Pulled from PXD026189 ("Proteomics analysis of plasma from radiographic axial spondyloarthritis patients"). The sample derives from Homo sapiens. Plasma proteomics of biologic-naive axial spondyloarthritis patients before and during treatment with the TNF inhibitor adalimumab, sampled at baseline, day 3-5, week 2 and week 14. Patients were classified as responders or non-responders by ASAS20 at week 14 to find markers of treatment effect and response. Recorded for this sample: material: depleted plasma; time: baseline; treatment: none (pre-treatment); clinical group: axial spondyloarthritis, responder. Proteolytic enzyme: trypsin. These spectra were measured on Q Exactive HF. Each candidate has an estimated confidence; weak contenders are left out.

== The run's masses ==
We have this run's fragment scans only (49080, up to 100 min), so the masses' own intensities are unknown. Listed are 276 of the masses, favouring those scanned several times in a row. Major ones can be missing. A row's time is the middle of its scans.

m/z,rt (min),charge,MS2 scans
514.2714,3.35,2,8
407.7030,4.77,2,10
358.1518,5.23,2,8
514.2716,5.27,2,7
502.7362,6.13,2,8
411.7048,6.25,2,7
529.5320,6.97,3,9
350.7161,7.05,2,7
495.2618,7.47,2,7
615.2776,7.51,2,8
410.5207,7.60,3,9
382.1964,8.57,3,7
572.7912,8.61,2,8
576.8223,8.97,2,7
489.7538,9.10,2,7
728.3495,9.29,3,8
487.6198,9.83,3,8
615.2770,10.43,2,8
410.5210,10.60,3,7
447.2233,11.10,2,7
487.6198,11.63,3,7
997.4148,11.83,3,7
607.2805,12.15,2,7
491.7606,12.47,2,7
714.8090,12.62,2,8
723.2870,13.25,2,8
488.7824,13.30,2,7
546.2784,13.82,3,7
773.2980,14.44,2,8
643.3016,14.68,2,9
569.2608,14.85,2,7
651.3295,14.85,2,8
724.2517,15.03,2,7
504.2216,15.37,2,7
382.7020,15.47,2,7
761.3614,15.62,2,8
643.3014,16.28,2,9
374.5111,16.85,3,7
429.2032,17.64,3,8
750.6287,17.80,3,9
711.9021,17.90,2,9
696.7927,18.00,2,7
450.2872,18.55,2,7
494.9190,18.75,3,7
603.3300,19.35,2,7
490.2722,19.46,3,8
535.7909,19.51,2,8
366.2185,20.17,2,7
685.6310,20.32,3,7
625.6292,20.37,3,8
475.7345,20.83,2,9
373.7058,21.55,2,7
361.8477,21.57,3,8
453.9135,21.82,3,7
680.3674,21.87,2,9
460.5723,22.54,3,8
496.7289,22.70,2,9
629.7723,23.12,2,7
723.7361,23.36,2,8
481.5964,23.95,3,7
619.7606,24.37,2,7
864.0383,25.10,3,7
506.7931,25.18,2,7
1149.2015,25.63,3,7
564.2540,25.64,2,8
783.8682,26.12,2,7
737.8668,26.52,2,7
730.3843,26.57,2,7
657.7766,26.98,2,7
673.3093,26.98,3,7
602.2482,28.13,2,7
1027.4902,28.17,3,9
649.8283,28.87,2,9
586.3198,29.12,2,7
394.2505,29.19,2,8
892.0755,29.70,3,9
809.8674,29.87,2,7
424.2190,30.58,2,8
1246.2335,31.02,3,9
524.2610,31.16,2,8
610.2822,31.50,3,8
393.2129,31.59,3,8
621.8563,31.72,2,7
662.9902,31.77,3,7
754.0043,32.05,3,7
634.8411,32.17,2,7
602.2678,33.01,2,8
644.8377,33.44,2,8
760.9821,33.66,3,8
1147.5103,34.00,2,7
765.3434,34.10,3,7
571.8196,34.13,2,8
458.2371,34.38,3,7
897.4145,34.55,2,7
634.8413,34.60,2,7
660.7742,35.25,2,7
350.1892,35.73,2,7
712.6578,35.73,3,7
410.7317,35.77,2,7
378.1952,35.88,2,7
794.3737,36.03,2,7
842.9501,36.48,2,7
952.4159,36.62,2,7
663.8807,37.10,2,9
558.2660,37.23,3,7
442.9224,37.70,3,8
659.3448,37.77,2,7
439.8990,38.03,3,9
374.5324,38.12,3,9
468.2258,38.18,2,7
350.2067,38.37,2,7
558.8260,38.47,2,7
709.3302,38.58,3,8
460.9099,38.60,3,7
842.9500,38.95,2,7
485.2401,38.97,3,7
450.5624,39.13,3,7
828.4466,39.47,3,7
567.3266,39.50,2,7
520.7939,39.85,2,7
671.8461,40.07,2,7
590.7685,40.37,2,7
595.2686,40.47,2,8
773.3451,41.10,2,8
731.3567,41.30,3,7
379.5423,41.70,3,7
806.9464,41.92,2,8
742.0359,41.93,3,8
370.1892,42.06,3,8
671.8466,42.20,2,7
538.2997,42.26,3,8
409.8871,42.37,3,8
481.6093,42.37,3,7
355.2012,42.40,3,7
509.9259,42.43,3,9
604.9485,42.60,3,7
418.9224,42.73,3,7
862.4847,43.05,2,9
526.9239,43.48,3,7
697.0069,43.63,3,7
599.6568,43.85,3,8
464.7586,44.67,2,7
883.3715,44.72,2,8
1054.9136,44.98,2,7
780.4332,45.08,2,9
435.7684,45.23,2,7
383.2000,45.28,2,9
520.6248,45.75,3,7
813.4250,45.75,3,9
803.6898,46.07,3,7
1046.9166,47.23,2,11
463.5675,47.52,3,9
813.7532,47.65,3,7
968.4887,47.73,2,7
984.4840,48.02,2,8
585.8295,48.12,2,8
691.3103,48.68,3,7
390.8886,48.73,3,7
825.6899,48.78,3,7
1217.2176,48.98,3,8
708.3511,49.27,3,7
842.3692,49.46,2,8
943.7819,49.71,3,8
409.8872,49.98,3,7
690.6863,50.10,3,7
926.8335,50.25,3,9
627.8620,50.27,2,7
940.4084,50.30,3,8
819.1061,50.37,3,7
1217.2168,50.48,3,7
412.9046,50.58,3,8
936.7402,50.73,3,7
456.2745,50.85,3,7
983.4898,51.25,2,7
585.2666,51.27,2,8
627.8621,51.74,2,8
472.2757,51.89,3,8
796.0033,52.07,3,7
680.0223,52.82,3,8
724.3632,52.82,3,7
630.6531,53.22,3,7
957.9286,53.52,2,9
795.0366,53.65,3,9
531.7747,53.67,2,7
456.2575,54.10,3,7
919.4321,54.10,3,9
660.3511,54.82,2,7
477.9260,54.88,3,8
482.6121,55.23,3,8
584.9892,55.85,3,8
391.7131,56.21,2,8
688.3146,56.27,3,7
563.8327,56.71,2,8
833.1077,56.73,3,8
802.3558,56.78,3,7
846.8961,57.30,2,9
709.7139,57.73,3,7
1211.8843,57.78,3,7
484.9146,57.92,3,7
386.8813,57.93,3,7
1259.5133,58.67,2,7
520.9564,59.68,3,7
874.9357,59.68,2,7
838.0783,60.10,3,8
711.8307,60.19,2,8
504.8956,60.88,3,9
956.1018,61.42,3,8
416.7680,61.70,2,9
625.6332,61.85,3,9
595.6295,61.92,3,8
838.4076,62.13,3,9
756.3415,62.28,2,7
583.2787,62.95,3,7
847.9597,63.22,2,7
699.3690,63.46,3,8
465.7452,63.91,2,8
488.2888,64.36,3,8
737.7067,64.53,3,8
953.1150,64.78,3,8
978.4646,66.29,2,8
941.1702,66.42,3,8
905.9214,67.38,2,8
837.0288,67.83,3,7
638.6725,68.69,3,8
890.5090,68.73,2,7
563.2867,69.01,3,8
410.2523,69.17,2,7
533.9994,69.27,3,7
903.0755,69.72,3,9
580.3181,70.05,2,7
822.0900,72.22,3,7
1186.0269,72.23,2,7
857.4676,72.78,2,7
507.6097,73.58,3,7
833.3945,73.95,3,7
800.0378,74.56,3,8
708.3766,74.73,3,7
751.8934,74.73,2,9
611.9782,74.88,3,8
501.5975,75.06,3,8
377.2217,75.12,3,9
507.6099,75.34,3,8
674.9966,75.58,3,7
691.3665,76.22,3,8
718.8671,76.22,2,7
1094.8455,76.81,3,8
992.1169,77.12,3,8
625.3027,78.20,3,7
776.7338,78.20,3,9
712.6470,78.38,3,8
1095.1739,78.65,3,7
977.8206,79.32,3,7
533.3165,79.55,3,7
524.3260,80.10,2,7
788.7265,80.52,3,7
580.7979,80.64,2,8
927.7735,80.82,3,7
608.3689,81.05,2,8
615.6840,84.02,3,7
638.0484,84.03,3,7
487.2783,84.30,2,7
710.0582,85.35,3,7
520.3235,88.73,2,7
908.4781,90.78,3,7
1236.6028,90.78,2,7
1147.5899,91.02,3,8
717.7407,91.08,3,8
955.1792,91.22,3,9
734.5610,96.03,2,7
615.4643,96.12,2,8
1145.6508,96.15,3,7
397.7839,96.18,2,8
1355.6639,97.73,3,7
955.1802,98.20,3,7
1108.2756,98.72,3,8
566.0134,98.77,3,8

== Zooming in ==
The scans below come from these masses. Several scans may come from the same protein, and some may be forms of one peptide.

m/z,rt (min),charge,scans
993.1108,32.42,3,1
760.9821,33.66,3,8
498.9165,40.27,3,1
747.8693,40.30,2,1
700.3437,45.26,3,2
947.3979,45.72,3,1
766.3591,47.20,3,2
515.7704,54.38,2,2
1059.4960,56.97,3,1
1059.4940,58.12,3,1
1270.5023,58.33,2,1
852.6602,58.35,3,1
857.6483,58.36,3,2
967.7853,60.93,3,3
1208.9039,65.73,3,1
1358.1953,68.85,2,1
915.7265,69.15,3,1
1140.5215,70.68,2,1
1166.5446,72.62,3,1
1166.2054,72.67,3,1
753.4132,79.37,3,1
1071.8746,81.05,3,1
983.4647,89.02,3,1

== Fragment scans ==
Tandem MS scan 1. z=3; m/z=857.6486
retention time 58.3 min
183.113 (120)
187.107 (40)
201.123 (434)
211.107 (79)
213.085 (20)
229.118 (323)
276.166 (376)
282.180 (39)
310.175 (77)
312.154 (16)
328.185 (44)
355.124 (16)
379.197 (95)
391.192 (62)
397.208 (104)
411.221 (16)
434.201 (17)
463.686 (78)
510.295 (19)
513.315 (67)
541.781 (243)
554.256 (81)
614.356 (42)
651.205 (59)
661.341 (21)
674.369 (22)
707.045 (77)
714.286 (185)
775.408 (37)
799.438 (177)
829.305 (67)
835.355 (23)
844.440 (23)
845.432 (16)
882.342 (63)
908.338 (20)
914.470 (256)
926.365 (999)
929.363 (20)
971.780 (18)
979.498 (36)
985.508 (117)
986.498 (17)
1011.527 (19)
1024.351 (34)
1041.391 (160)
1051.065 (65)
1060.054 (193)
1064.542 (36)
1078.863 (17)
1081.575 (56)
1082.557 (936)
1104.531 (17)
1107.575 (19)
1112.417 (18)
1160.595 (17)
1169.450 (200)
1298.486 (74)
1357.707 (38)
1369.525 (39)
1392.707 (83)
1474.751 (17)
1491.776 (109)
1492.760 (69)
Putative peptide: EVVSLTEAC(+57.02)C(+57.02)AEGADPDC(+57.02)YDTR + an iron(III) ion in place of three protons (+52.911 Da) (site open) (90%)
Assigned peaks: [(187.107, "internal VS"), (201.123, "a2"), (211.107, "b2-H2O"), (213.085, "internal DP"), (229.118, "b2"), (276.166, "y2"), (310.175, "b3-H2O"), (328.185, "b3"), (391.192, "y3"), (397.208, "b4-H2O"), (463.686, "y7++"), (510.295, "b5-H2O"), (554.256, "y4"), (651.205, "internal PDC(+57.02)YD"), (714.286, "y5"), (829.305, "y6"), (882.342, "b8"), (926.365, "y7"), (1024.351, "b9-H2O"), (1041.391, "y8"), (1078.863, "y18++"), (1112.417, "y9"), (1169.450, "y10"), (1298.486, "y11"), (1369.525, "y12")]

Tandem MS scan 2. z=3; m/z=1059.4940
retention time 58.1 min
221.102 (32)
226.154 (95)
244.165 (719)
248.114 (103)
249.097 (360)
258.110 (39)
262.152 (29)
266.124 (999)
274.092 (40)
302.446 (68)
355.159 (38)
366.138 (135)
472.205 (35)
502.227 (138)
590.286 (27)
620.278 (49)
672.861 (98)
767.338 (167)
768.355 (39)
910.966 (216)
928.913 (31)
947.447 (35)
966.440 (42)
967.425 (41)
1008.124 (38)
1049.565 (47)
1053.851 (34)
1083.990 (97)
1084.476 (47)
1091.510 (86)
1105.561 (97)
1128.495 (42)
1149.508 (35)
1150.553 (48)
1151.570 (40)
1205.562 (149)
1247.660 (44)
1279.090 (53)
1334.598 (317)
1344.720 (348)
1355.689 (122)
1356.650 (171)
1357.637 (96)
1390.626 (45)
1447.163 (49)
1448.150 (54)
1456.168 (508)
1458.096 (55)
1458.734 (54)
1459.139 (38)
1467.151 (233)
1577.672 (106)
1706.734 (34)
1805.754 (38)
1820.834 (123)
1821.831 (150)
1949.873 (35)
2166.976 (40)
Putative peptide: HQPQEFPTYVEPTN(+0.98)DEIC(+57.02)EAFRKDPK (75%)
Assigned peaks: [(226.154, "y2-H2O"), (244.165, "y2"), (248.114, "b2-H2O"), (249.097, "b2-NH3"), (266.124, "b2"), (355.159, "internal PQE"), (502.227, "internal PQEF"), (620.278, "b5"), (767.338, "b6"), (947.447, "b8-H2O"), (966.440, "y16-H2O++"), (1128.495, "b9"), (1149.508, "b19-H2O++"), (1150.553, "y9"), (1205.562, "y20++"), (1279.090, "y21++"), (1334.598, "y22-H2O++"), (1447.163, "y24-H2O++"), (1456.168, "y24++"), (1467.151, "b24++"), (1706.734, "y14-NH3"), (1820.834, "y15"), (1821.831, "y15 isotope"), (1949.873, "y16")]

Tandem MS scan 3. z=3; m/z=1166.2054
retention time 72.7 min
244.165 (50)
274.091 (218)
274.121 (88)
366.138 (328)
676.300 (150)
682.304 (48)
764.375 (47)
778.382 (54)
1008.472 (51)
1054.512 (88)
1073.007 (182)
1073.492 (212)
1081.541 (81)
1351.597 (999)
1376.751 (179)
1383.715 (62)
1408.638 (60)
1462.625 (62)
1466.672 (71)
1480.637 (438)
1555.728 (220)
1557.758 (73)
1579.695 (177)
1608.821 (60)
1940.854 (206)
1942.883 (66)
Putative peptide: LC(+57.02)MAALKHQ(+0.98)PQEFPTYVEPTNDEIC(+57.02)EAFR as its M+1 isotope (85%); alternatively LC(+57.02)MAALKHQPQ(+0.98)EFPTYVEPTNDEIC(+57.02)EAFR as its M+1 isotope (5%)
Assigned peaks (first sequence): [(274.121, "b2"), (676.300, "y11++"), (682.304, "y5"), (778.382, "b13++"), (1008.472, "b17++"), (1054.512, "b9"), (1073.007, "b18++"), (1351.597, "y11"), (1462.625, "y12-H2O"), (1466.672, "y24-NH3++"), (1480.637, "y12"), (1555.728, "b13"), (1579.695, "y13"), (1940.854, "y16")]

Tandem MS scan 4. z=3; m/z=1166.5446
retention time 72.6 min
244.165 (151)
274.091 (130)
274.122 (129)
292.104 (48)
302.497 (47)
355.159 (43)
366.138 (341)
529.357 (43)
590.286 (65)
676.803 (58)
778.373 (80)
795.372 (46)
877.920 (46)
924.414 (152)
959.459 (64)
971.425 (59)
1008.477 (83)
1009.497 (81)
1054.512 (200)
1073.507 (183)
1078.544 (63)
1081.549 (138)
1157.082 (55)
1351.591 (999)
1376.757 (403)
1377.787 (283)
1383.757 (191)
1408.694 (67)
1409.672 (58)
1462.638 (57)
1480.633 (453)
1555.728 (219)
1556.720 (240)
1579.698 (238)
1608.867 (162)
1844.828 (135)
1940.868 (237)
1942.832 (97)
Putative peptide: LC(+57.02)MAALKHQ(+0.98)PQEFPTYVEPTNDEIC(+57.02)EAFR as its M+2 isotope (85%)
Assigned peaks: [(274.122, "b2"), (355.159, "internal Q(+0.98)PQ"), (778.373, "b13++"), (795.372, "y6"), (924.414, "y7"), (1008.477, "b17++"), (1054.512, "b9"), (1351.591, "y11"), (1408.694, "b12"), (1462.638, "y12-H2O"), (1480.633, "y12"), (1555.728, "b13"), (1556.720, "b13 isotope"), (1579.698, "y13"), (1940.868, "y16")]

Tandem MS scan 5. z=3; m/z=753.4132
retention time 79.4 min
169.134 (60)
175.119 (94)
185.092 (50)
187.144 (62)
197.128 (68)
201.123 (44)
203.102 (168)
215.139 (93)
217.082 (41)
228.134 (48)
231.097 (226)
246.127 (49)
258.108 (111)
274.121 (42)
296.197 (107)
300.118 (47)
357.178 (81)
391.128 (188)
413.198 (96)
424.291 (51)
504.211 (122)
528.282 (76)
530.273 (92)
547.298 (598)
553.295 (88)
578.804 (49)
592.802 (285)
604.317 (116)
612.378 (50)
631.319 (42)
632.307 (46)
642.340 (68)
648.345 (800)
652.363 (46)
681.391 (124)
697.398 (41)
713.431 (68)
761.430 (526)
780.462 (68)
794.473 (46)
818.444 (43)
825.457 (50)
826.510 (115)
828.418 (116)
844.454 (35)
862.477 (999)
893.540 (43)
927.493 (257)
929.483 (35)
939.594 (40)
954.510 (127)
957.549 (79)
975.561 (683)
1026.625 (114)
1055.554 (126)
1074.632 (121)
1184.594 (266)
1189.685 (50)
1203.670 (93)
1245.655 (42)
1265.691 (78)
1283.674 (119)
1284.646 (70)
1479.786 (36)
Putative peptide: TEC(+57.02)IKPVVQEVLTITPFQR (99%)
Assigned peaks: [(169.134, "internal PV-CO"), (175.119, "y1"), (187.144, "internal LT-CO"), (197.128, "internal PV"), (203.102, "a2"), (215.139, "internal LT"), (228.134, "internal VQ"), (231.097, "b2"), (246.127, "internal C(+57.02)I-CO"), (258.108, "internal QE"), (274.121, "internal C(+57.02)I"), (296.197, "internal PVV"), (357.178, "internal VQE"), (391.128, "b3"), (424.291, "internal KPVV"), (504.211, "b4"), (528.282, "b9++"), (530.273, "y4-NH3"), (547.298, "y4"), (553.295, "internal PVVQE"), (592.802, "b10++"), (631.319, "y5-NH3"), (632.307, "b5"), (642.340, "b11++"), (648.345, "y5"), (652.363, "internal PVVQEV"), (761.430, "y6"), (862.477, "y7"), (927.493, "b8"), (957.549, "y8-H2O"), (975.561, "y8"), (1055.554, "b9"), (1074.632, "y9"), (1184.594, "b10"), (1203.670, "y10"), (1283.674, "b11"), (1479.786, "b13-H2O")]

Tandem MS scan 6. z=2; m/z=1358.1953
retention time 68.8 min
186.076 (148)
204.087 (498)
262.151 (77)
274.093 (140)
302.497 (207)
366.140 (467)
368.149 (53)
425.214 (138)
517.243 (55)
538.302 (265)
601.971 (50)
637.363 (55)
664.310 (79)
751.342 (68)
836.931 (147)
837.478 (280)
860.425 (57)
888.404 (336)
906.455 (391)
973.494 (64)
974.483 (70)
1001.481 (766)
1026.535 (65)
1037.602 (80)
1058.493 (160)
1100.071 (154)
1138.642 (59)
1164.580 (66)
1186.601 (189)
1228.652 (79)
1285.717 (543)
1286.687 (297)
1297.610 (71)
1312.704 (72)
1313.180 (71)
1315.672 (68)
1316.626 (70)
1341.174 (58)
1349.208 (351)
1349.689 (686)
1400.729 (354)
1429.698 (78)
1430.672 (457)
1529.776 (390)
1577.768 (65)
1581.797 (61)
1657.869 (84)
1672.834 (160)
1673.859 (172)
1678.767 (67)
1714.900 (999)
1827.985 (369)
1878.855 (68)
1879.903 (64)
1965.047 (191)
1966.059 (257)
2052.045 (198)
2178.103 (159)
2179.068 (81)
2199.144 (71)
Putative peptide: VC(+57.02)KEFSHLGKEDFTSLSLVLYSR (99%)
Assigned peaks: [(262.151, "y2"), (425.214, "y3"), (517.243, "b4"), (538.302, "y4"), (637.363, "y5"), (664.310, "b5"), (751.342, "b6"), (837.478, "y7"), (888.404, "b7"), (973.494, "a8"), (974.483, "b17-H2O++"), (1001.481, "b8"), (1026.535, "y18++"), (1037.602, "y9"), (1058.493, "b9"), (1100.071, "y19++"), (1138.642, "y10"), (1164.580, "y20++"), (1186.601, "b10"), (1228.652, "y21++"), (1285.717, "y11"), (1315.672, "b11"), (1349.208, "precursor-H2O++"), (1349.689, "precursor-NH3++"), (1400.729, "y12"), (1430.672, "b12"), (1529.776, "y13"), (1577.768, "b13"), (1657.869, "y14"), (1678.767, "b14"), (1714.900, "y15"), (1827.985, "y16"), (1965.047, "y17"), (1966.059, "y17 isotope"), (2052.045, "y18"), (2178.103, "b19"), (2199.144, "y19")]

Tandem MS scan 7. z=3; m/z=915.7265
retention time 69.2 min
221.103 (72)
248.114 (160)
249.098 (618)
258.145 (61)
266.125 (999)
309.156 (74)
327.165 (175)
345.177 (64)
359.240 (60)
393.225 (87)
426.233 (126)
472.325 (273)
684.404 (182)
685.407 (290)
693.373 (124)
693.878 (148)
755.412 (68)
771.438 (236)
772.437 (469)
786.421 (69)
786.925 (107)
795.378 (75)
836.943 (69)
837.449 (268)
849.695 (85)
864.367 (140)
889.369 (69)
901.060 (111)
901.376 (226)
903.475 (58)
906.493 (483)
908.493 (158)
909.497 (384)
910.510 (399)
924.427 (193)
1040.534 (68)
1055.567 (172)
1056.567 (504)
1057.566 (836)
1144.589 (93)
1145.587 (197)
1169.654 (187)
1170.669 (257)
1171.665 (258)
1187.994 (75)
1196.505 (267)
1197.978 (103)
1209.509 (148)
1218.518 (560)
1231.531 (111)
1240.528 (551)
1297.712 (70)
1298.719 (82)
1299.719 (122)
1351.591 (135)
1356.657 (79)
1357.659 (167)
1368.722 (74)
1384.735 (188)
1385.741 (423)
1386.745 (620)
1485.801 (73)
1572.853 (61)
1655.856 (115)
Putative peptide: HQPQEFPTYVEPTNDEIC(+57.02)EAFR with a potassium ion in place of a proton (+37.956 Da) (unlocalised) (40%)
Assigned peaks: [(248.114, "b2-H2O"), (249.098, "b2-NH3"), (266.125, "b2"), (393.225, "y3"), (795.378, "y6"), (924.427, "y7"), (1231.531, "y20-H2O++"), (1240.528, "y20++"), (1351.591, "y11")]

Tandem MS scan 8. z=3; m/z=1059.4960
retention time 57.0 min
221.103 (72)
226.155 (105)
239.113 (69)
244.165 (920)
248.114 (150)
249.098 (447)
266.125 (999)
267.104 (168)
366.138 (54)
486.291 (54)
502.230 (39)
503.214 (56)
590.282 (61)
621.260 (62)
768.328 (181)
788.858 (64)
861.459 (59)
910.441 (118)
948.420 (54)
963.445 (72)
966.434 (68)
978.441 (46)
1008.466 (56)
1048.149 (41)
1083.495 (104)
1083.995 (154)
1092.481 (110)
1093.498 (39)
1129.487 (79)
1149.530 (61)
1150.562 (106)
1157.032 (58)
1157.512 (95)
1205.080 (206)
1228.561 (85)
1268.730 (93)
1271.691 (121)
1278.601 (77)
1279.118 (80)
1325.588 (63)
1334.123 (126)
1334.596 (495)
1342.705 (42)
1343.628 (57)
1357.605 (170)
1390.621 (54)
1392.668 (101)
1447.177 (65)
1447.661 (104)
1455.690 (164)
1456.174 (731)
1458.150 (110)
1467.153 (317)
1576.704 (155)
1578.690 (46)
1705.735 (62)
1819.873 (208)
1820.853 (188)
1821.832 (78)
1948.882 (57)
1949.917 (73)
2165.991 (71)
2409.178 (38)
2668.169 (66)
Putative peptide: HQPQ(+0.98)EFPTYVEPTNDEIC(+57.02)EAFRKDPK (80%)
Assigned peaks: [(226.155, "y2-H2O"), (244.165, "y2"), (248.114, "b2-H2O"), (249.098, "b2-NH3"), (266.125, "b2"), (503.214, "internal PQ(+0.98)EF"), (590.282, "internal PTYVE"), (621.260, "b5"), (768.328, "b6"), (910.441, "y15++"), (948.420, "b8-H2O"), (966.434, "b8"), (1129.487, "b9"), (1150.562, "y9"), (1205.080, "y20++"), (1228.561, "b10"), (1278.601, "y21++"), (1334.123, "y22-H2O++"), (1334.596, "y22-NH3++"), (1357.605, "b11"), (1392.668, "y11"), (1447.177, "y24-H2O++"), (1447.661, "y24-NH3++"), (1456.174, "y24++"), (1458.150, "b24-H2O++"), (1467.153, "b24++"), (1819.873, "y15"), (1948.882, "y16"), (2409.178, "y20")]

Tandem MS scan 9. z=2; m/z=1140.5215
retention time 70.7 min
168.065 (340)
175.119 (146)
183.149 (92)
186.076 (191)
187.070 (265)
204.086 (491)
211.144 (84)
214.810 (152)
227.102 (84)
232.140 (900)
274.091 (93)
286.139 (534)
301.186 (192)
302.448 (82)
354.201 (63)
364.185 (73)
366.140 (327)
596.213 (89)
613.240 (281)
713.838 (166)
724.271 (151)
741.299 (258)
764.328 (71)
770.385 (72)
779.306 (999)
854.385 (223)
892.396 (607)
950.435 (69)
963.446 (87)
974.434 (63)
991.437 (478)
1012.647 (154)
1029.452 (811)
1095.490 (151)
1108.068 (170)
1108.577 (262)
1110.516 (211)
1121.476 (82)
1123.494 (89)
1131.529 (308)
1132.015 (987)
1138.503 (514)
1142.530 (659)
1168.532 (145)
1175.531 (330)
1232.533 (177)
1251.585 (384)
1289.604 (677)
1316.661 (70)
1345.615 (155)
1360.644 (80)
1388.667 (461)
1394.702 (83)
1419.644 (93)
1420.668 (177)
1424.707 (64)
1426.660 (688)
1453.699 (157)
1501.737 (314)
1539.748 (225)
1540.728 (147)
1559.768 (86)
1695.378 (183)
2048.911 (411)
Putative peptide: C(+57.02)LN(-17.03)NQQLHFLHIGSC(+57.02)QDGR (25%); alternatively C(+57.02)LNN(-17.03)QQLHFLHIGSC(+57.02)QDGR (25%); alternatively C(+57.02)LNNQ(-17.03)QLHFLHIGSC(+57.02)QDGR (15%)
Too few site-determining ions to place the modification firmly.
Assigned peaks (first sequence): [(175.119, "y1"), (232.140, "y2"), (596.213, "b5-NH3"), (613.240, "b5"), (713.838, "y12++"), (724.271, "b6-NH3"), (741.299, "b6"), (770.385, "y13++"), (779.306, "y7"), (854.385, "b7"), (892.396, "y8"), (963.446, "a8"), (991.437, "b8"), (1029.452, "y9"), (1110.516, "a9"), (1121.476, "b9-NH3"), (1131.529, "precursor-H2O++"), (1132.015, "precursor-NH3++"), (1138.503, "b9"), (1142.530, "y10"), (1251.585, "b10"), (1289.604, "y11"), (1388.667, "b11"), (1426.660, "y12"), (1501.737, "b12"), (1539.748, "y13"), (1540.728, "b13-H2O"), (2048.911, "b17")]

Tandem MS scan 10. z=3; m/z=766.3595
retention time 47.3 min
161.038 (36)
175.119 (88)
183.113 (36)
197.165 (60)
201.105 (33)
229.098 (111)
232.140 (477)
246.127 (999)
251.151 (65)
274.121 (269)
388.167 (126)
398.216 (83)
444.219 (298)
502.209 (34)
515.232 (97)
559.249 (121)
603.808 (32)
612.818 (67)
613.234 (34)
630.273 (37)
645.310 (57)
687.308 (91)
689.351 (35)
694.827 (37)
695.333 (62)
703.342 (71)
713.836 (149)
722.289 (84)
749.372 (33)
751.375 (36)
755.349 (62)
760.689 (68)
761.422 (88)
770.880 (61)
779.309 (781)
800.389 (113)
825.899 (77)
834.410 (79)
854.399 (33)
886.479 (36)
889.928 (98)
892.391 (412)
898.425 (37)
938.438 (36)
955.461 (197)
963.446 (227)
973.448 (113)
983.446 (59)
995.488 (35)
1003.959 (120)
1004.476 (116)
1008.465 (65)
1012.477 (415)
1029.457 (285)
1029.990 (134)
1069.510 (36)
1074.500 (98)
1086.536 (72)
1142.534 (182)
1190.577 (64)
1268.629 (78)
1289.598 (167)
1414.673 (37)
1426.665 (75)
Putative peptide: C(+57.02)LNNQQLHFLHIGSC(+57.02)QDGR (99%)
Assigned peaks: [(175.119, "y1"), (232.140, "y2"), (246.127, "a2"), (251.151, "internal LH"), (274.121, "b2"), (388.167, "b3"), (398.216, "internal LHF"), (502.209, "b4"), (515.232, "y9++"), (613.234, "b5-NH3"), (630.273, "b5"), (645.310, "y11++"), (694.827, "b11-NH3++"), (695.333, "b11-NH3++ isotope"), (703.342, "b11++"), (713.836, "y12++"), (722.289, "y6"), (751.375, "b12-NH3++"), (760.689, "precursor-NH3+++"), (779.309, "y7"), (825.899, "y14-NH3++"), (834.410, "y14++"), (889.928, "y15-NH3++"), (892.391, "y8"), (898.425, "y15++"), (955.461, "y16++"), (1003.959, "y17-NH3++"), (1008.465, "b8"), (1012.477, "y17++"), (1029.457, "y9"), (1142.534, "y10"), (1268.629, "b10"), (1289.598, "y11"), (1426.665, "y12")]

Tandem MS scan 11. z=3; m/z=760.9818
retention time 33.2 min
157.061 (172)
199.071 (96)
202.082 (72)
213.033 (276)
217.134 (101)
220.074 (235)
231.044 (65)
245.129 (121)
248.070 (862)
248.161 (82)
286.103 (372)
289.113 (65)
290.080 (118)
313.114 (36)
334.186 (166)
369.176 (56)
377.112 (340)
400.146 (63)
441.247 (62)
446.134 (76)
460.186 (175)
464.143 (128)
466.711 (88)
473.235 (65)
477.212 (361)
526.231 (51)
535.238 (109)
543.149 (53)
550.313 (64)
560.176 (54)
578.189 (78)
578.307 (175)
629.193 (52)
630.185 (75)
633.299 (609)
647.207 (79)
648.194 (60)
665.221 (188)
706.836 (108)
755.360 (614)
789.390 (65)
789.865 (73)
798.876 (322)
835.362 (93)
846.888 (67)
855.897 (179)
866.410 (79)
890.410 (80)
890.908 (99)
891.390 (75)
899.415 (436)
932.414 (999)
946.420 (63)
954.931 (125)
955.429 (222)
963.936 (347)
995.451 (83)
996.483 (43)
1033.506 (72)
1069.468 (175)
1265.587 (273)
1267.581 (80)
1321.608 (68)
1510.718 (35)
Putative peptide: unidentified

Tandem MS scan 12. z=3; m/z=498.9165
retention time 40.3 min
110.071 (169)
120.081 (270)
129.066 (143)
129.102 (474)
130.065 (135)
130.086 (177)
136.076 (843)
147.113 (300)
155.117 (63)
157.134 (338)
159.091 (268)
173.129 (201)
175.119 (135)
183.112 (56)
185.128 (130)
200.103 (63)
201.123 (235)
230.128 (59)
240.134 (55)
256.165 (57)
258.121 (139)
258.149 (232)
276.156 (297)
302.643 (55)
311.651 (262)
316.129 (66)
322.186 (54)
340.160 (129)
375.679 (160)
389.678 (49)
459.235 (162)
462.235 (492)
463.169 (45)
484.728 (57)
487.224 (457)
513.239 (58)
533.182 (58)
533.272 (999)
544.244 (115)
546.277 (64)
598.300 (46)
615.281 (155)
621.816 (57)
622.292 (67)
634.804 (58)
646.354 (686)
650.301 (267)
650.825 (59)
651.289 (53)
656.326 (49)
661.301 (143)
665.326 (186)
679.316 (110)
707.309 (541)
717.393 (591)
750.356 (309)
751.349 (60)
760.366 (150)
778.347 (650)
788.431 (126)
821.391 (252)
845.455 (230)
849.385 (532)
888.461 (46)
Putative peptide: GGRSEYGAALAWEK (99%)
Assigned peaks: [(129.066, "internal GA"), (129.102, "y1-H2O"), (130.086, "y1-NH3"), (136.076, "imm Y"), (147.113, "y1"), (157.134, "internal AL-CO"), (159.091, "imm W"), (185.128, "internal AL"), (200.103, "internal GAA"), (256.165, "internal AAL"), (276.156, "y2"), (316.129, "internal WE"), (389.678, "b8++"), (459.235, "a5"), (462.235, "y3"), (487.224, "b5"), (533.272, "y4"), (646.354, "y5"), (679.316, "a7"), (707.309, "b7"), (717.393, "y6"), (750.356, "a8"), (778.347, "b8"), (788.431, "y7"), (821.391, "a9"), (845.455, "y8"), (849.385, "b9")]

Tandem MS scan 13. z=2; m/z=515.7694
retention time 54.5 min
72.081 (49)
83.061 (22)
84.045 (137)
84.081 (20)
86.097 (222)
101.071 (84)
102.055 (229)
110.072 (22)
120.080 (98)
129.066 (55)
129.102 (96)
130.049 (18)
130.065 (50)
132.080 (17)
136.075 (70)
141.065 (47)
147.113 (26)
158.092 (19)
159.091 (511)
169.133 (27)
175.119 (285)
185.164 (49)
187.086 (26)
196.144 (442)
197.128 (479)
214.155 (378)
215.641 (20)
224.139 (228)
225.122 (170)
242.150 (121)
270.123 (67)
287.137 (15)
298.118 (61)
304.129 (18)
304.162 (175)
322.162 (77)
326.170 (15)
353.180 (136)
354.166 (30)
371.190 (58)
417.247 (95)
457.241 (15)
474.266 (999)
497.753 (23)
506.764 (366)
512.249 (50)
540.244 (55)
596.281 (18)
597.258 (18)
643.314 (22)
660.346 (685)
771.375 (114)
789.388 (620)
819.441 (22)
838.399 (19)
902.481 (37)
Putative peptide: QLEWGLER (99%)
Assigned peaks: [(84.045, "imm E-H2O"), (86.097, "imm L/I"), (101.071, "a1"), (102.055, "imm E"), (158.092, "y1-NH3"), (159.091, "imm W"), (175.119, "y1"), (214.155, "a2"), (224.139, "b2-H2O"), (225.122, "b2-NH3"), (242.150, "b2"), (287.137, "y2-NH3"), (304.162, "y2"), (322.162, "y5-NH3++"), (353.180, "b3-H2O"), (354.166, "b3-NH3"), (371.190, "b3"), (417.247, "y3"), (457.241, "y4-NH3"), (474.266, "y4"), (506.764, "precursor-H2O++"), (540.244, "b4-NH3"), (596.281, "b5-H2O"), (643.314, "y5-NH3"), (660.346, "y5"), (771.375, "y6-H2O"), (789.388, "y6")]

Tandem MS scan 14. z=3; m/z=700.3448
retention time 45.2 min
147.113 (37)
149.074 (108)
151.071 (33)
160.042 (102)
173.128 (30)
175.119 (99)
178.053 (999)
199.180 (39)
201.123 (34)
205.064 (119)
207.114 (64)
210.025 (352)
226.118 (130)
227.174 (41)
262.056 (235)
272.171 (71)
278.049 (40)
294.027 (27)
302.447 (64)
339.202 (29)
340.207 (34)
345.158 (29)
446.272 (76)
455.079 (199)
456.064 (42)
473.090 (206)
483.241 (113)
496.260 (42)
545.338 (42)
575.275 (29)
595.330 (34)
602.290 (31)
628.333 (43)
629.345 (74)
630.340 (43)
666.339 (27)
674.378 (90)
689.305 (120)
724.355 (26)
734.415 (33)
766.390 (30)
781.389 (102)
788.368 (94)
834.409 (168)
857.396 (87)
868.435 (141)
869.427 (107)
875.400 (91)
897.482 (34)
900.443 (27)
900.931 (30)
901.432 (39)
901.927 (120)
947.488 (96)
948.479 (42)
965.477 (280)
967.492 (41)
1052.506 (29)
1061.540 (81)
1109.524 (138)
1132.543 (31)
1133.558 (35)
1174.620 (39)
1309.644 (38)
Putative peptide: M(+15.99)GSSTSEKTLNIC(+57.02)EVGTIR (99%)
Assigned peaks: [(175.119, "y1"), (205.064, "b2"), (446.272, "y4"), (545.338, "y5"), (674.378, "y6"), (834.409, "y7"), (947.488, "y8"), (967.492, "y18-H2O++"), (1061.540, "y9"), (1174.620, "y10")]

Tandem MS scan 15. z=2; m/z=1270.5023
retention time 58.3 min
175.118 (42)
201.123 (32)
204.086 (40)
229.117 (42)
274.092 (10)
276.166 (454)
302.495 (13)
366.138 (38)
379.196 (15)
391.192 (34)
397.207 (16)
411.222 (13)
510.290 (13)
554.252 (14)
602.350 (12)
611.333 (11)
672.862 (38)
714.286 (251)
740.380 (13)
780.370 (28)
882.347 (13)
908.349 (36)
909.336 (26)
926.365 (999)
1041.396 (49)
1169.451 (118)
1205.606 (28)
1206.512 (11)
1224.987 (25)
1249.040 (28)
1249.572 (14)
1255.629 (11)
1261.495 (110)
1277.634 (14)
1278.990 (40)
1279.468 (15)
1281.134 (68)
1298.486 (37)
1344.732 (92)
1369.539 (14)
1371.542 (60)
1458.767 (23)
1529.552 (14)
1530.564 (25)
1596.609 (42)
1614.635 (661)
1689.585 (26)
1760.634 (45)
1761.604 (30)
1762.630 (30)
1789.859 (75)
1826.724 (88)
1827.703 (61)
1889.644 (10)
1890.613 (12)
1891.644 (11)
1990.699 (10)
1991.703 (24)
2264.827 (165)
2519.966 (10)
Compared with scan 1, the neutral mass is about 30.93 Da lighter. Recurring here: that scan's y3, y4, y5, y7, y8, y10, y11 and y12.
Putative peptide: EVVSLTEAC(+57.02)C(+57.02)AEGADPDC(+57.02)YDTR with a sodium ion in place of a proton (+21.982 Da); the site is not settled (90%)
Assigned peaks: [(175.118, "y1"), (201.123, "internal SL"), (276.166, "y2"), (391.192, "y3"), (554.252, "y4"), (714.286, "y5"), (780.370, "b7"), (908.349, "y7-H2O"), (909.336, "y7-NH3"), (926.365, "y7"), (1041.396, "y8"), (1169.451, "y10"), (1261.495, "precursor-H2O++"), (1298.486, "y11"), (1369.539, "y12"), (1371.542, "b12"), (1529.552, "y13"), (1530.564, "y13 isotope"), (1596.609, "b15-H2O"), (1614.635, "b15"), (1689.585, "y14"), (1760.634, "y15"), (1826.724, "b17"), (1889.644, "y16"), (1990.699, "y17"), (1991.703, "y17 isotope"), (2264.827, "b20")]

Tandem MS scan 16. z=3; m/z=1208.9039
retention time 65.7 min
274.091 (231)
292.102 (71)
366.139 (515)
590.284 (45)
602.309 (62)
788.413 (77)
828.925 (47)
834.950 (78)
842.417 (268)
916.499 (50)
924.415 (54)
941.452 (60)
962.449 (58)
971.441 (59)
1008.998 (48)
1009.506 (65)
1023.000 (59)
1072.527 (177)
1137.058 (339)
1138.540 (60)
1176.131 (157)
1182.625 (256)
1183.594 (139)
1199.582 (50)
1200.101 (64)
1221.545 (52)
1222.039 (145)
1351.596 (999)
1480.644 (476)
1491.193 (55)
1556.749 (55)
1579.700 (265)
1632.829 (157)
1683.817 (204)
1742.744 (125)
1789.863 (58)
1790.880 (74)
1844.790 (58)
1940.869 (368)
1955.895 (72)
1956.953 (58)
Putative peptide: KLC(+57.02)MAALKHQ(+0.98)PQEFPTYVEPTNDEIC(+57.02)EAFR as its M+1 isotope (90%)
Assigned peaks: [(590.284, "internal PTYVE"), (788.413, "b7"), (842.417, "b14++"), (916.499, "b8"), (924.415, "y7"), (941.452, "b16++"), (1023.000, "b17++"), (1072.527, "b18++"), (1137.058, "b19++"), (1182.625, "b10"), (1221.545, "y20++"), (1222.039, "y20++ isotope"), (1351.596, "y11"), (1480.644, "y12"), (1579.700, "y13"), (1683.817, "b14"), (1742.744, "y14"), (1940.869, "y16")]

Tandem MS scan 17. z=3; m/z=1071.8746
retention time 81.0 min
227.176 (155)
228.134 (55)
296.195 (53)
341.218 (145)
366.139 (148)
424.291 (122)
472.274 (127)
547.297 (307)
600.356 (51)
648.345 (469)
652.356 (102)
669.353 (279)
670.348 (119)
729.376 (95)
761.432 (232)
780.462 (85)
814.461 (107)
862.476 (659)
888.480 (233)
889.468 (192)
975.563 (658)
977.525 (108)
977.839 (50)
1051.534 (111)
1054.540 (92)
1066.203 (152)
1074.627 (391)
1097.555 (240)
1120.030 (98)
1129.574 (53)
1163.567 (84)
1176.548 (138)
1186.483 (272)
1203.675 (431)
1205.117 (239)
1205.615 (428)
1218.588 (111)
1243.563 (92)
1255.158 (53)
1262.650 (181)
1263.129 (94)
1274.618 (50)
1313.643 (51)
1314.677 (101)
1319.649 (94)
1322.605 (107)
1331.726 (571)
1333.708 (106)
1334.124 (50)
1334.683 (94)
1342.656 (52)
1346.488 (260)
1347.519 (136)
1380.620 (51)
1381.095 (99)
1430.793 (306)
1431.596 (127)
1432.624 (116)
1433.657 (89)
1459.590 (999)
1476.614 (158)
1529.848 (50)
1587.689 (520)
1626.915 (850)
Compared with scan 5, this peptide measures about 955.38 Da heavier. Shared peaks include that scan's y4, y5, y6, y7, y8, y9 and y10. Moved by the same mass, divided by the ion's charge: scan 5's b2 to 1186.483 (b10 here), b3 to 1346.488 (b11 here), b4 to 1459.590 (b12 here), b5 to 1587.689 (b13 here), b11++ to 1120.030 (b19++ here).
Putative peptide: (-17.03)-QGDVEC(+57.02)QRTEC(+57.02)IKPVVQEVLTITPFQR (99%)
Assigned peaks: [(228.134, "internal VQ"), (296.195, "internal PVV"), (424.291, "internal KPVV"), (547.297, "y4"), (648.345, "y5"), (761.432, "y6"), (862.476, "y7"), (975.563, "y8"), (1066.203, "precursor-NH3+++"), (1074.627, "y9"), (1120.030, "b19++"), (1186.483, "b10"), (1203.675, "y10"), (1218.588, "b21-NH3++"), (1274.618, "b22-H2O++"), (1331.726, "y11"), (1346.488, "b11"), (1430.793, "y12"), (1431.596, "a12"), (1459.590, "b12"), (1529.848, "y13"), (1587.689, "b13"), (1626.915, "y14")]

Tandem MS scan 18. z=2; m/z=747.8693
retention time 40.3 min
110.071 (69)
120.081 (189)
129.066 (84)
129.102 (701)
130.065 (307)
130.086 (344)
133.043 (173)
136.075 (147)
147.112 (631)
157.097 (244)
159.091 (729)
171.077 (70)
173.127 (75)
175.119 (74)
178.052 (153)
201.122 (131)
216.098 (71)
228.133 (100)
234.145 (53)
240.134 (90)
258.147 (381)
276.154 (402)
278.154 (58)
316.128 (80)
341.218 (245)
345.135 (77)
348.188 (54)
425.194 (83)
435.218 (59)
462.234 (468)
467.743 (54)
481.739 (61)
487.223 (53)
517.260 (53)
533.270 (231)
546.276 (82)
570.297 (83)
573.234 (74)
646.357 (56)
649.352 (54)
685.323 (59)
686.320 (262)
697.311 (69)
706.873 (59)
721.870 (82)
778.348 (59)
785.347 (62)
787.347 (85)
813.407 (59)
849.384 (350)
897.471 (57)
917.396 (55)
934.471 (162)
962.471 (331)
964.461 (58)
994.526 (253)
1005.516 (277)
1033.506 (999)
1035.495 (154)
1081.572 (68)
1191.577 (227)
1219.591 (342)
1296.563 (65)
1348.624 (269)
Same neutral mass as scan 12, at another charge and at about the same time. The peaks in common include that scan's b5, b8, b9, y1, y2, y3, y4 and y5.
Putative peptide: GGRSEYGAALAWEK (99%)
Assigned peaks: [(129.066, "internal GA"), (129.102, "y1-H2O"), (130.086, "y1-NH3"), (136.075, "imm Y"), (147.112, "y1"), (159.091, "imm W"), (258.147, "y2-H2O"), (276.154, "y2"), (316.128, "internal WE"), (425.194, "b9++"), (462.234, "y3"), (481.739, "b10++"), (487.223, "b5"), (517.260, "b11++"), (533.270, "y4"), (646.357, "y5"), (778.348, "b8"), (849.384, "b9"), (934.471, "a10"), (962.471, "b10"), (1005.516, "a11"), (1033.506, "b11"), (1219.591, "b12"), (1348.624, "b13")]

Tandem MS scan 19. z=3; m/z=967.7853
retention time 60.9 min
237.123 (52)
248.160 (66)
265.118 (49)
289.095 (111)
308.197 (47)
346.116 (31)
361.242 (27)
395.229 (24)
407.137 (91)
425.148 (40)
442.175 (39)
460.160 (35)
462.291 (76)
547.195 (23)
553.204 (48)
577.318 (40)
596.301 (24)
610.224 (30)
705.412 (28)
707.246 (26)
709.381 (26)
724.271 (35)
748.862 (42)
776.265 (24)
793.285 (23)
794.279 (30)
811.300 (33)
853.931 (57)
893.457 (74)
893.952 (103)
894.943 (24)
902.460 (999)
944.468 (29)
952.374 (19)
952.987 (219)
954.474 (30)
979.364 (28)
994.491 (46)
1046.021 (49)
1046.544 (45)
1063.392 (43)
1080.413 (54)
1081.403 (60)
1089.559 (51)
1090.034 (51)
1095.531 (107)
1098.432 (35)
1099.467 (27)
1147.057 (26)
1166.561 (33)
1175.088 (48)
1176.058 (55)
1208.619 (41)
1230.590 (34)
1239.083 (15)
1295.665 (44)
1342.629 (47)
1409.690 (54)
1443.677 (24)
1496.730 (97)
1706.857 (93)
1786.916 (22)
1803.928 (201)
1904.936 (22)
Putative peptide: YTC(+57.02)QGNSWTPPISNSLTC(+57.02)EKDTLTK (99%)
Assigned peaks: [(237.123, "a2"), (248.160, "y2"), (265.118, "b2"), (289.095, "internal C(+57.02)Q"), (308.197, "internal PPI"), (346.116, "internal C(+57.02)QG"), (361.242, "y3"), (395.229, "internal PPIS"), (407.137, "b3-H2O"), (425.148, "b3"), (460.160, "internal C(+57.02)QGN"), (462.291, "y4"), (553.204, "b4"), (577.318, "y5"), (596.301, "y10-NH3++"), (610.224, "b5"), (705.412, "y6"), (707.246, "b6-NH3"), (724.271, "b6"), (748.862, "y13++"), (793.285, "b7-H2O"), (794.279, "b7-NH3"), (811.300, "b7"), (853.931, "y15++"), (893.457, "y16-H2O++"), (893.952, "y16-NH3++"), (902.460, "y16++"), (944.468, "y17-NH3++"), (952.987, "y17++"), (979.364, "b8-H2O"), (994.491, "y8"), (1046.021, "y18++"), (1080.413, "b9-H2O"), (1081.403, "b9-NH3"), (1095.531, "y9"), (1098.432, "b9"), (1166.561, "y21-NH3++"), (1175.088, "y21++"), (1208.619, "y10"), (1230.590, "y22-NH3++"), (1239.083, "y22++"), (1295.665, "y11"), (1409.690, "y12"), (1496.730, "y13"), (1706.857, "y15"), (1803.928, "y16"), (1904.936, "y17")]

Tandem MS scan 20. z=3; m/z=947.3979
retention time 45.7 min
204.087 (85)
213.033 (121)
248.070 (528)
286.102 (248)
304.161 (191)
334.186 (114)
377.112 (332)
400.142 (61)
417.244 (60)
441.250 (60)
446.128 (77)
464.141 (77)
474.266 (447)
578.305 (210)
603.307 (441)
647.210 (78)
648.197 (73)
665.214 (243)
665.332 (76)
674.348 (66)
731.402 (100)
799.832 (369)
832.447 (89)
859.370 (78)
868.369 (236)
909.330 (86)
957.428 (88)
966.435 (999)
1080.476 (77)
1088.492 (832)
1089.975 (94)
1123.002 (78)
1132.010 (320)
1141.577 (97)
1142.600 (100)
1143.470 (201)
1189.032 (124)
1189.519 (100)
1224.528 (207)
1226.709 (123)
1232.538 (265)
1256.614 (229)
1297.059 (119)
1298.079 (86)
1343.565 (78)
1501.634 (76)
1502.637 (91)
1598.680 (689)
Putative peptide: SC(+57.02)ESNSPFPVHPGTAEC(+47.98)C(+57.02)TKEGLER (90%)
Assigned peaks: [(248.070, "b2"), (304.161, "y2"), (334.186, "internal PVH"), (377.112, "b3"), (417.244, "y3"), (441.250, "internal PFPV"), (446.128, "b4-H2O"), (464.141, "b4"), (474.266, "y4"), (578.305, "internal PFPVH"), (603.307, "y5"), (647.210, "b6-H2O"), (648.197, "b6-NH3"), (665.214, "b6"), (731.402, "y6"), (799.832, "y14++"), (832.447, "y7"), (859.370, "y15-H2O++"), (868.369, "y15++"), (909.330, "b8"), (957.428, "y17-H2O++"), (966.435, "y17++"), (1088.492, "y19++"), (1123.002, "y20-H2O++"), (1132.010, "y20++"), (1143.470, "y9"), (1189.032, "y21++"), (1224.528, "b11-H2O"), (1232.538, "y22++"), (1297.059, "y23++"), (1343.565, "y11"), (1501.634, "y13"), (1502.637, "y13 isotope"), (1598.680, "y14")]

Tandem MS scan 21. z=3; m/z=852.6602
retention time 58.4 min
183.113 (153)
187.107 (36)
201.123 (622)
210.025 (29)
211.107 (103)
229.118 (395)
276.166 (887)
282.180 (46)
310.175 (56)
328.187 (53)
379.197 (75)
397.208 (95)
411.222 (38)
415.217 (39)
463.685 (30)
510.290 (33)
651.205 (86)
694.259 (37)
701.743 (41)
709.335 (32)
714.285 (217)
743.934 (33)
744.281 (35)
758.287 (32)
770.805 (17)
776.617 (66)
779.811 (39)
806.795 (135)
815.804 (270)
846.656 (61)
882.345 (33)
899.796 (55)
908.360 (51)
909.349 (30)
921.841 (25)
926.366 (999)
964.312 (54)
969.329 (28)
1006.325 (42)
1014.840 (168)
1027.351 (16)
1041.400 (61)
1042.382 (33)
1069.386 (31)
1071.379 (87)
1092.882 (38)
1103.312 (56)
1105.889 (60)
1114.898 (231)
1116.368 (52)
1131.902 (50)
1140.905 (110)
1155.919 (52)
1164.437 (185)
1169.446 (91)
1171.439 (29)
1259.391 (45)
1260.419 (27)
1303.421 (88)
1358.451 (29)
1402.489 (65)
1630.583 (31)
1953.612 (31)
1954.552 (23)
Putative peptide: EVVSLTEAC(+57.02)C(+57.02)AEGADPDC(+57.02)YDTR, carrying a calcium ion in place of two protons (+37.947 Da) at an undetermined site (40%)
Assigned peaks: [(187.107, "internal VS"), (201.123, "a2"), (211.107, "b2-H2O"), (229.118, "b2"), (276.166, "y2"), (310.175, "b3-H2O"), (328.187, "b3"), (397.208, "b4-H2O"), (415.217, "b4"), (463.685, "y7++"), (510.290, "b5-H2O"), (651.205, "internal PDC(+57.02)YD"), (714.285, "y5"), (776.617, "y20+++"), (846.656, "precursor-H2O+++"), (908.360, "y7-H2O"), (909.349, "y7-NH3"), (926.366, "y7"), (964.312, "y16++"), (1006.325, "y17-NH3++"), (1014.840, "y17++"), (1041.400, "y8"), (1071.379, "y18++"), (1105.889, "y19-H2O++"), (1114.898, "y19++"), (1155.919, "y20-NH3++"), (1164.437, "y20++"), (1169.446, "y10"), (1630.583, "b15")]

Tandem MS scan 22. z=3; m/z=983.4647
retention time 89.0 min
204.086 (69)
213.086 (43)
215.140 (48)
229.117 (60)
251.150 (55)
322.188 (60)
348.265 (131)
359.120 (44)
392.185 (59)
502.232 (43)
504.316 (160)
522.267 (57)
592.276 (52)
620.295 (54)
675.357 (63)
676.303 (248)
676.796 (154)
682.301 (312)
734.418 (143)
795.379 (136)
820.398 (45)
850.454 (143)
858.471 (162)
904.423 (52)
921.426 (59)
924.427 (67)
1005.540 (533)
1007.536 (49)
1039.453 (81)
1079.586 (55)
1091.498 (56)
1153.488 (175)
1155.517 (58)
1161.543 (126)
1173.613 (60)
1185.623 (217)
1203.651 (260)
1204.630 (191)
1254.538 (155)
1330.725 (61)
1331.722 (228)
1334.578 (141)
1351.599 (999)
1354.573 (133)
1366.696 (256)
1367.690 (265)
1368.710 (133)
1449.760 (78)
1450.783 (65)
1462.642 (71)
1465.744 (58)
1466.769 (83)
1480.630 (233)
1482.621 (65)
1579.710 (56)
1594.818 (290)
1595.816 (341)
Putative peptide: LKHQPQEFPTYVEPTNDEIC(+57.02)EAFR (90%)
Assigned peaks: [(322.188, "y2"), (359.120, "internal NDE"), (392.185, "internal YVE"), (502.232, "internal PQEF"), (522.267, "y4"), (676.303, "y11++"), (682.301, "y5"), (795.379, "y6"), (924.427, "y7"), (1039.453, "y8"), (1153.488, "y9"), (1254.538, "y10"), (1334.578, "y11-NH3"), (1351.599, "y11"), (1462.642, "y12-H2O"), (1480.630, "y12"), (1579.710, "y13")]

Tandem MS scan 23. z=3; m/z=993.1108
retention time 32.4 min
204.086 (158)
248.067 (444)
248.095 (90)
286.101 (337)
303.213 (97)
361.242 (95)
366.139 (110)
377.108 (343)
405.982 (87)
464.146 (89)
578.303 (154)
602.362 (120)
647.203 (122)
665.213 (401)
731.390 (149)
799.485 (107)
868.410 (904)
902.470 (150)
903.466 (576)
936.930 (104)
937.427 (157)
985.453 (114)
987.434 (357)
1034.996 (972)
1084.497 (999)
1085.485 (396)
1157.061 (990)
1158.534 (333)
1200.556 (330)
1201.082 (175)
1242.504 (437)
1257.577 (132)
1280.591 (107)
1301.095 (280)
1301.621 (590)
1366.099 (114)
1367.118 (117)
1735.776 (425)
Against scan 20, this peptide measures about 137.14 Da heavier. Shared peaks include that scan's b2, b3, b4 and b6. Shifted by that mass, divided by the ion's charge: that scan's y9 to 1280.591 (y10 here), y14++ to 868.410 (y15++ here), y15++ to 936.930 (y16++ here), y17++ to 1034.996 (y18++ here), y19++ to 1157.061 (y20++ here).
Putative peptide: SC(+57.02)ESNSPFPVHPGTAEC(+57.02)C(+57.02)TKEGLERK (90%)
Assigned peaks: [(248.067, "b2"), (303.213, "y2"), (377.108, "b3"), (464.146, "b4"), (578.303, "internal PFPVH"), (602.362, "y5"), (647.203, "b6-H2O"), (665.213, "b6"), (731.390, "y6"), (868.410, "y15++"), (936.930, "y16++"), (937.427, "y16++ isotope"), (987.434, "precursor-NH3+++"), (1034.996, "y18++"), (1157.061, "y20++"), (1200.556, "y21++"), (1242.504, "b11"), (1257.577, "y22++"), (1280.591, "y10"), (1301.095, "y23++"), (1735.776, "y15")]

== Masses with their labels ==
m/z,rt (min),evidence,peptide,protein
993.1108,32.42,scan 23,SC(+57.02)ESNSPFPVHPGTAEC(+57.02)C(+57.02)TKEGLERK,GC
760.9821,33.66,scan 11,unknown,-
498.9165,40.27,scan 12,GGRSEYGAALAWEK,C6
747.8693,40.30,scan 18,GGRSEYGAALAWEK,C6
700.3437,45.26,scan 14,M(+15.99)GSSTSEKTLNIC(+57.02)EVGTIR,C6
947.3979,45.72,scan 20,SC(+57.02)ESNSPFPVHPGTAEC(+47.98)C(+57.02)TKEGLER,GC
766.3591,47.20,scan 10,C(+57.02)LNNQQLHFLHIGSC(+57.02)QDGR,C6
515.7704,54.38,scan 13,QLEWGLER,C6
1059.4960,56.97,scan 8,HQPQ(+0.98)EFPTYVEPTNDEIC(+57.02)EAFRKDPK (uncertain),"GC, if the peptide is right"
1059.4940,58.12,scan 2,HQPQEFPTYVEPTN(+0.98)DEIC(+57.02)EAFRKDPK (uncertain),"GC, if the peptide is right"
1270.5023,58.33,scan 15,"EVVSLTEAC(+57.02)C(+57.02)AEGADPDC(+57.02)YDTR, carrying a sodium ion in place of a proton (+21.982 Da) at an undetermined site",GC
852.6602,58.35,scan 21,EVVSLTEAC(+57.02)C(+57.02)AEGADPDC(+57.02)YDTR + a calcium ion in place of two protons (+37.947 Da) (site open) (only a guess),"GC, if the peptide is right"
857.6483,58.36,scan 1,"EVVSLTEAC(+57.02)C(+57.02)AEGADPDC(+57.02)YDTR, carrying an iron(III) ion in place of three protons (+52.911 Da) at an undetermined site",GC
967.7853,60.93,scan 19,YTC(+57.02)QGNSWTPPISNSLTC(+57.02)EKDTLTK,C6
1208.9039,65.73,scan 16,KLC(+57.02)MAALKHQ(+0.98)PQEFPTYVEPTNDEIC(+57.02)EAFR as its M+1 isotope,GC
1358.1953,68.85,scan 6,VC(+57.02)KEFSHLGKEDFTSLSLVLYSR,GC
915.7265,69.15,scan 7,"HQPQEFPTYVEPTNDEIC(+57.02)EAFR plus a potassium ion in place of a proton (+37.956 Da), site not determined (only a guess)","GC, if the peptide is right"
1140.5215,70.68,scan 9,C(+57.02)LN(-17.03)NQQLHFLHIGSC(+57.02)QDGR (only a guess),"C6, if the peptide is right"
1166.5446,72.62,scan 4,LC(+57.02)MAALKHQ(+0.98)PQEFPTYVEPTNDEIC(+57.02)EAFR as its M+2 isotope,GC
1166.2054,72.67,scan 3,LC(+57.02)MAALKHQ(+0.98)PQEFPTYVEPTNDEIC(+57.02)EAFR as its M+1 isotope,GC
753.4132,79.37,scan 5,TEC(+57.02)IKPVVQEVLTITPFQR,C6
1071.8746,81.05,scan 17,(-17.03)-QGDVEC(+57.02)QRTEC(+57.02)IKPVVQEVLTITPFQR,C6
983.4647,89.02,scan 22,LKHQPQEFPTYVEPTNDEIC(+57.02)EAFR,GC

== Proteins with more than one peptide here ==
- Scans 1, 3, 4, 6, 15, 16, 20, 22 and 23: 7 peptides of Vitamin D-binding protein (GC, P02774). These scans cover residues 28-50, 66-87 and 95-149 of its 474 residues. Scans 2, 7, 8 and 21 may belong here too.
- Scans 5, 10, 12, 13, 14, 17, 18 and 19: 7 peptides of Complement component C6 (C6, P13671). These scans cover residues 446-459, 694-720, 744-768, 823-849 and 900-918 of its 934 residues. Scan 9 may belong here too.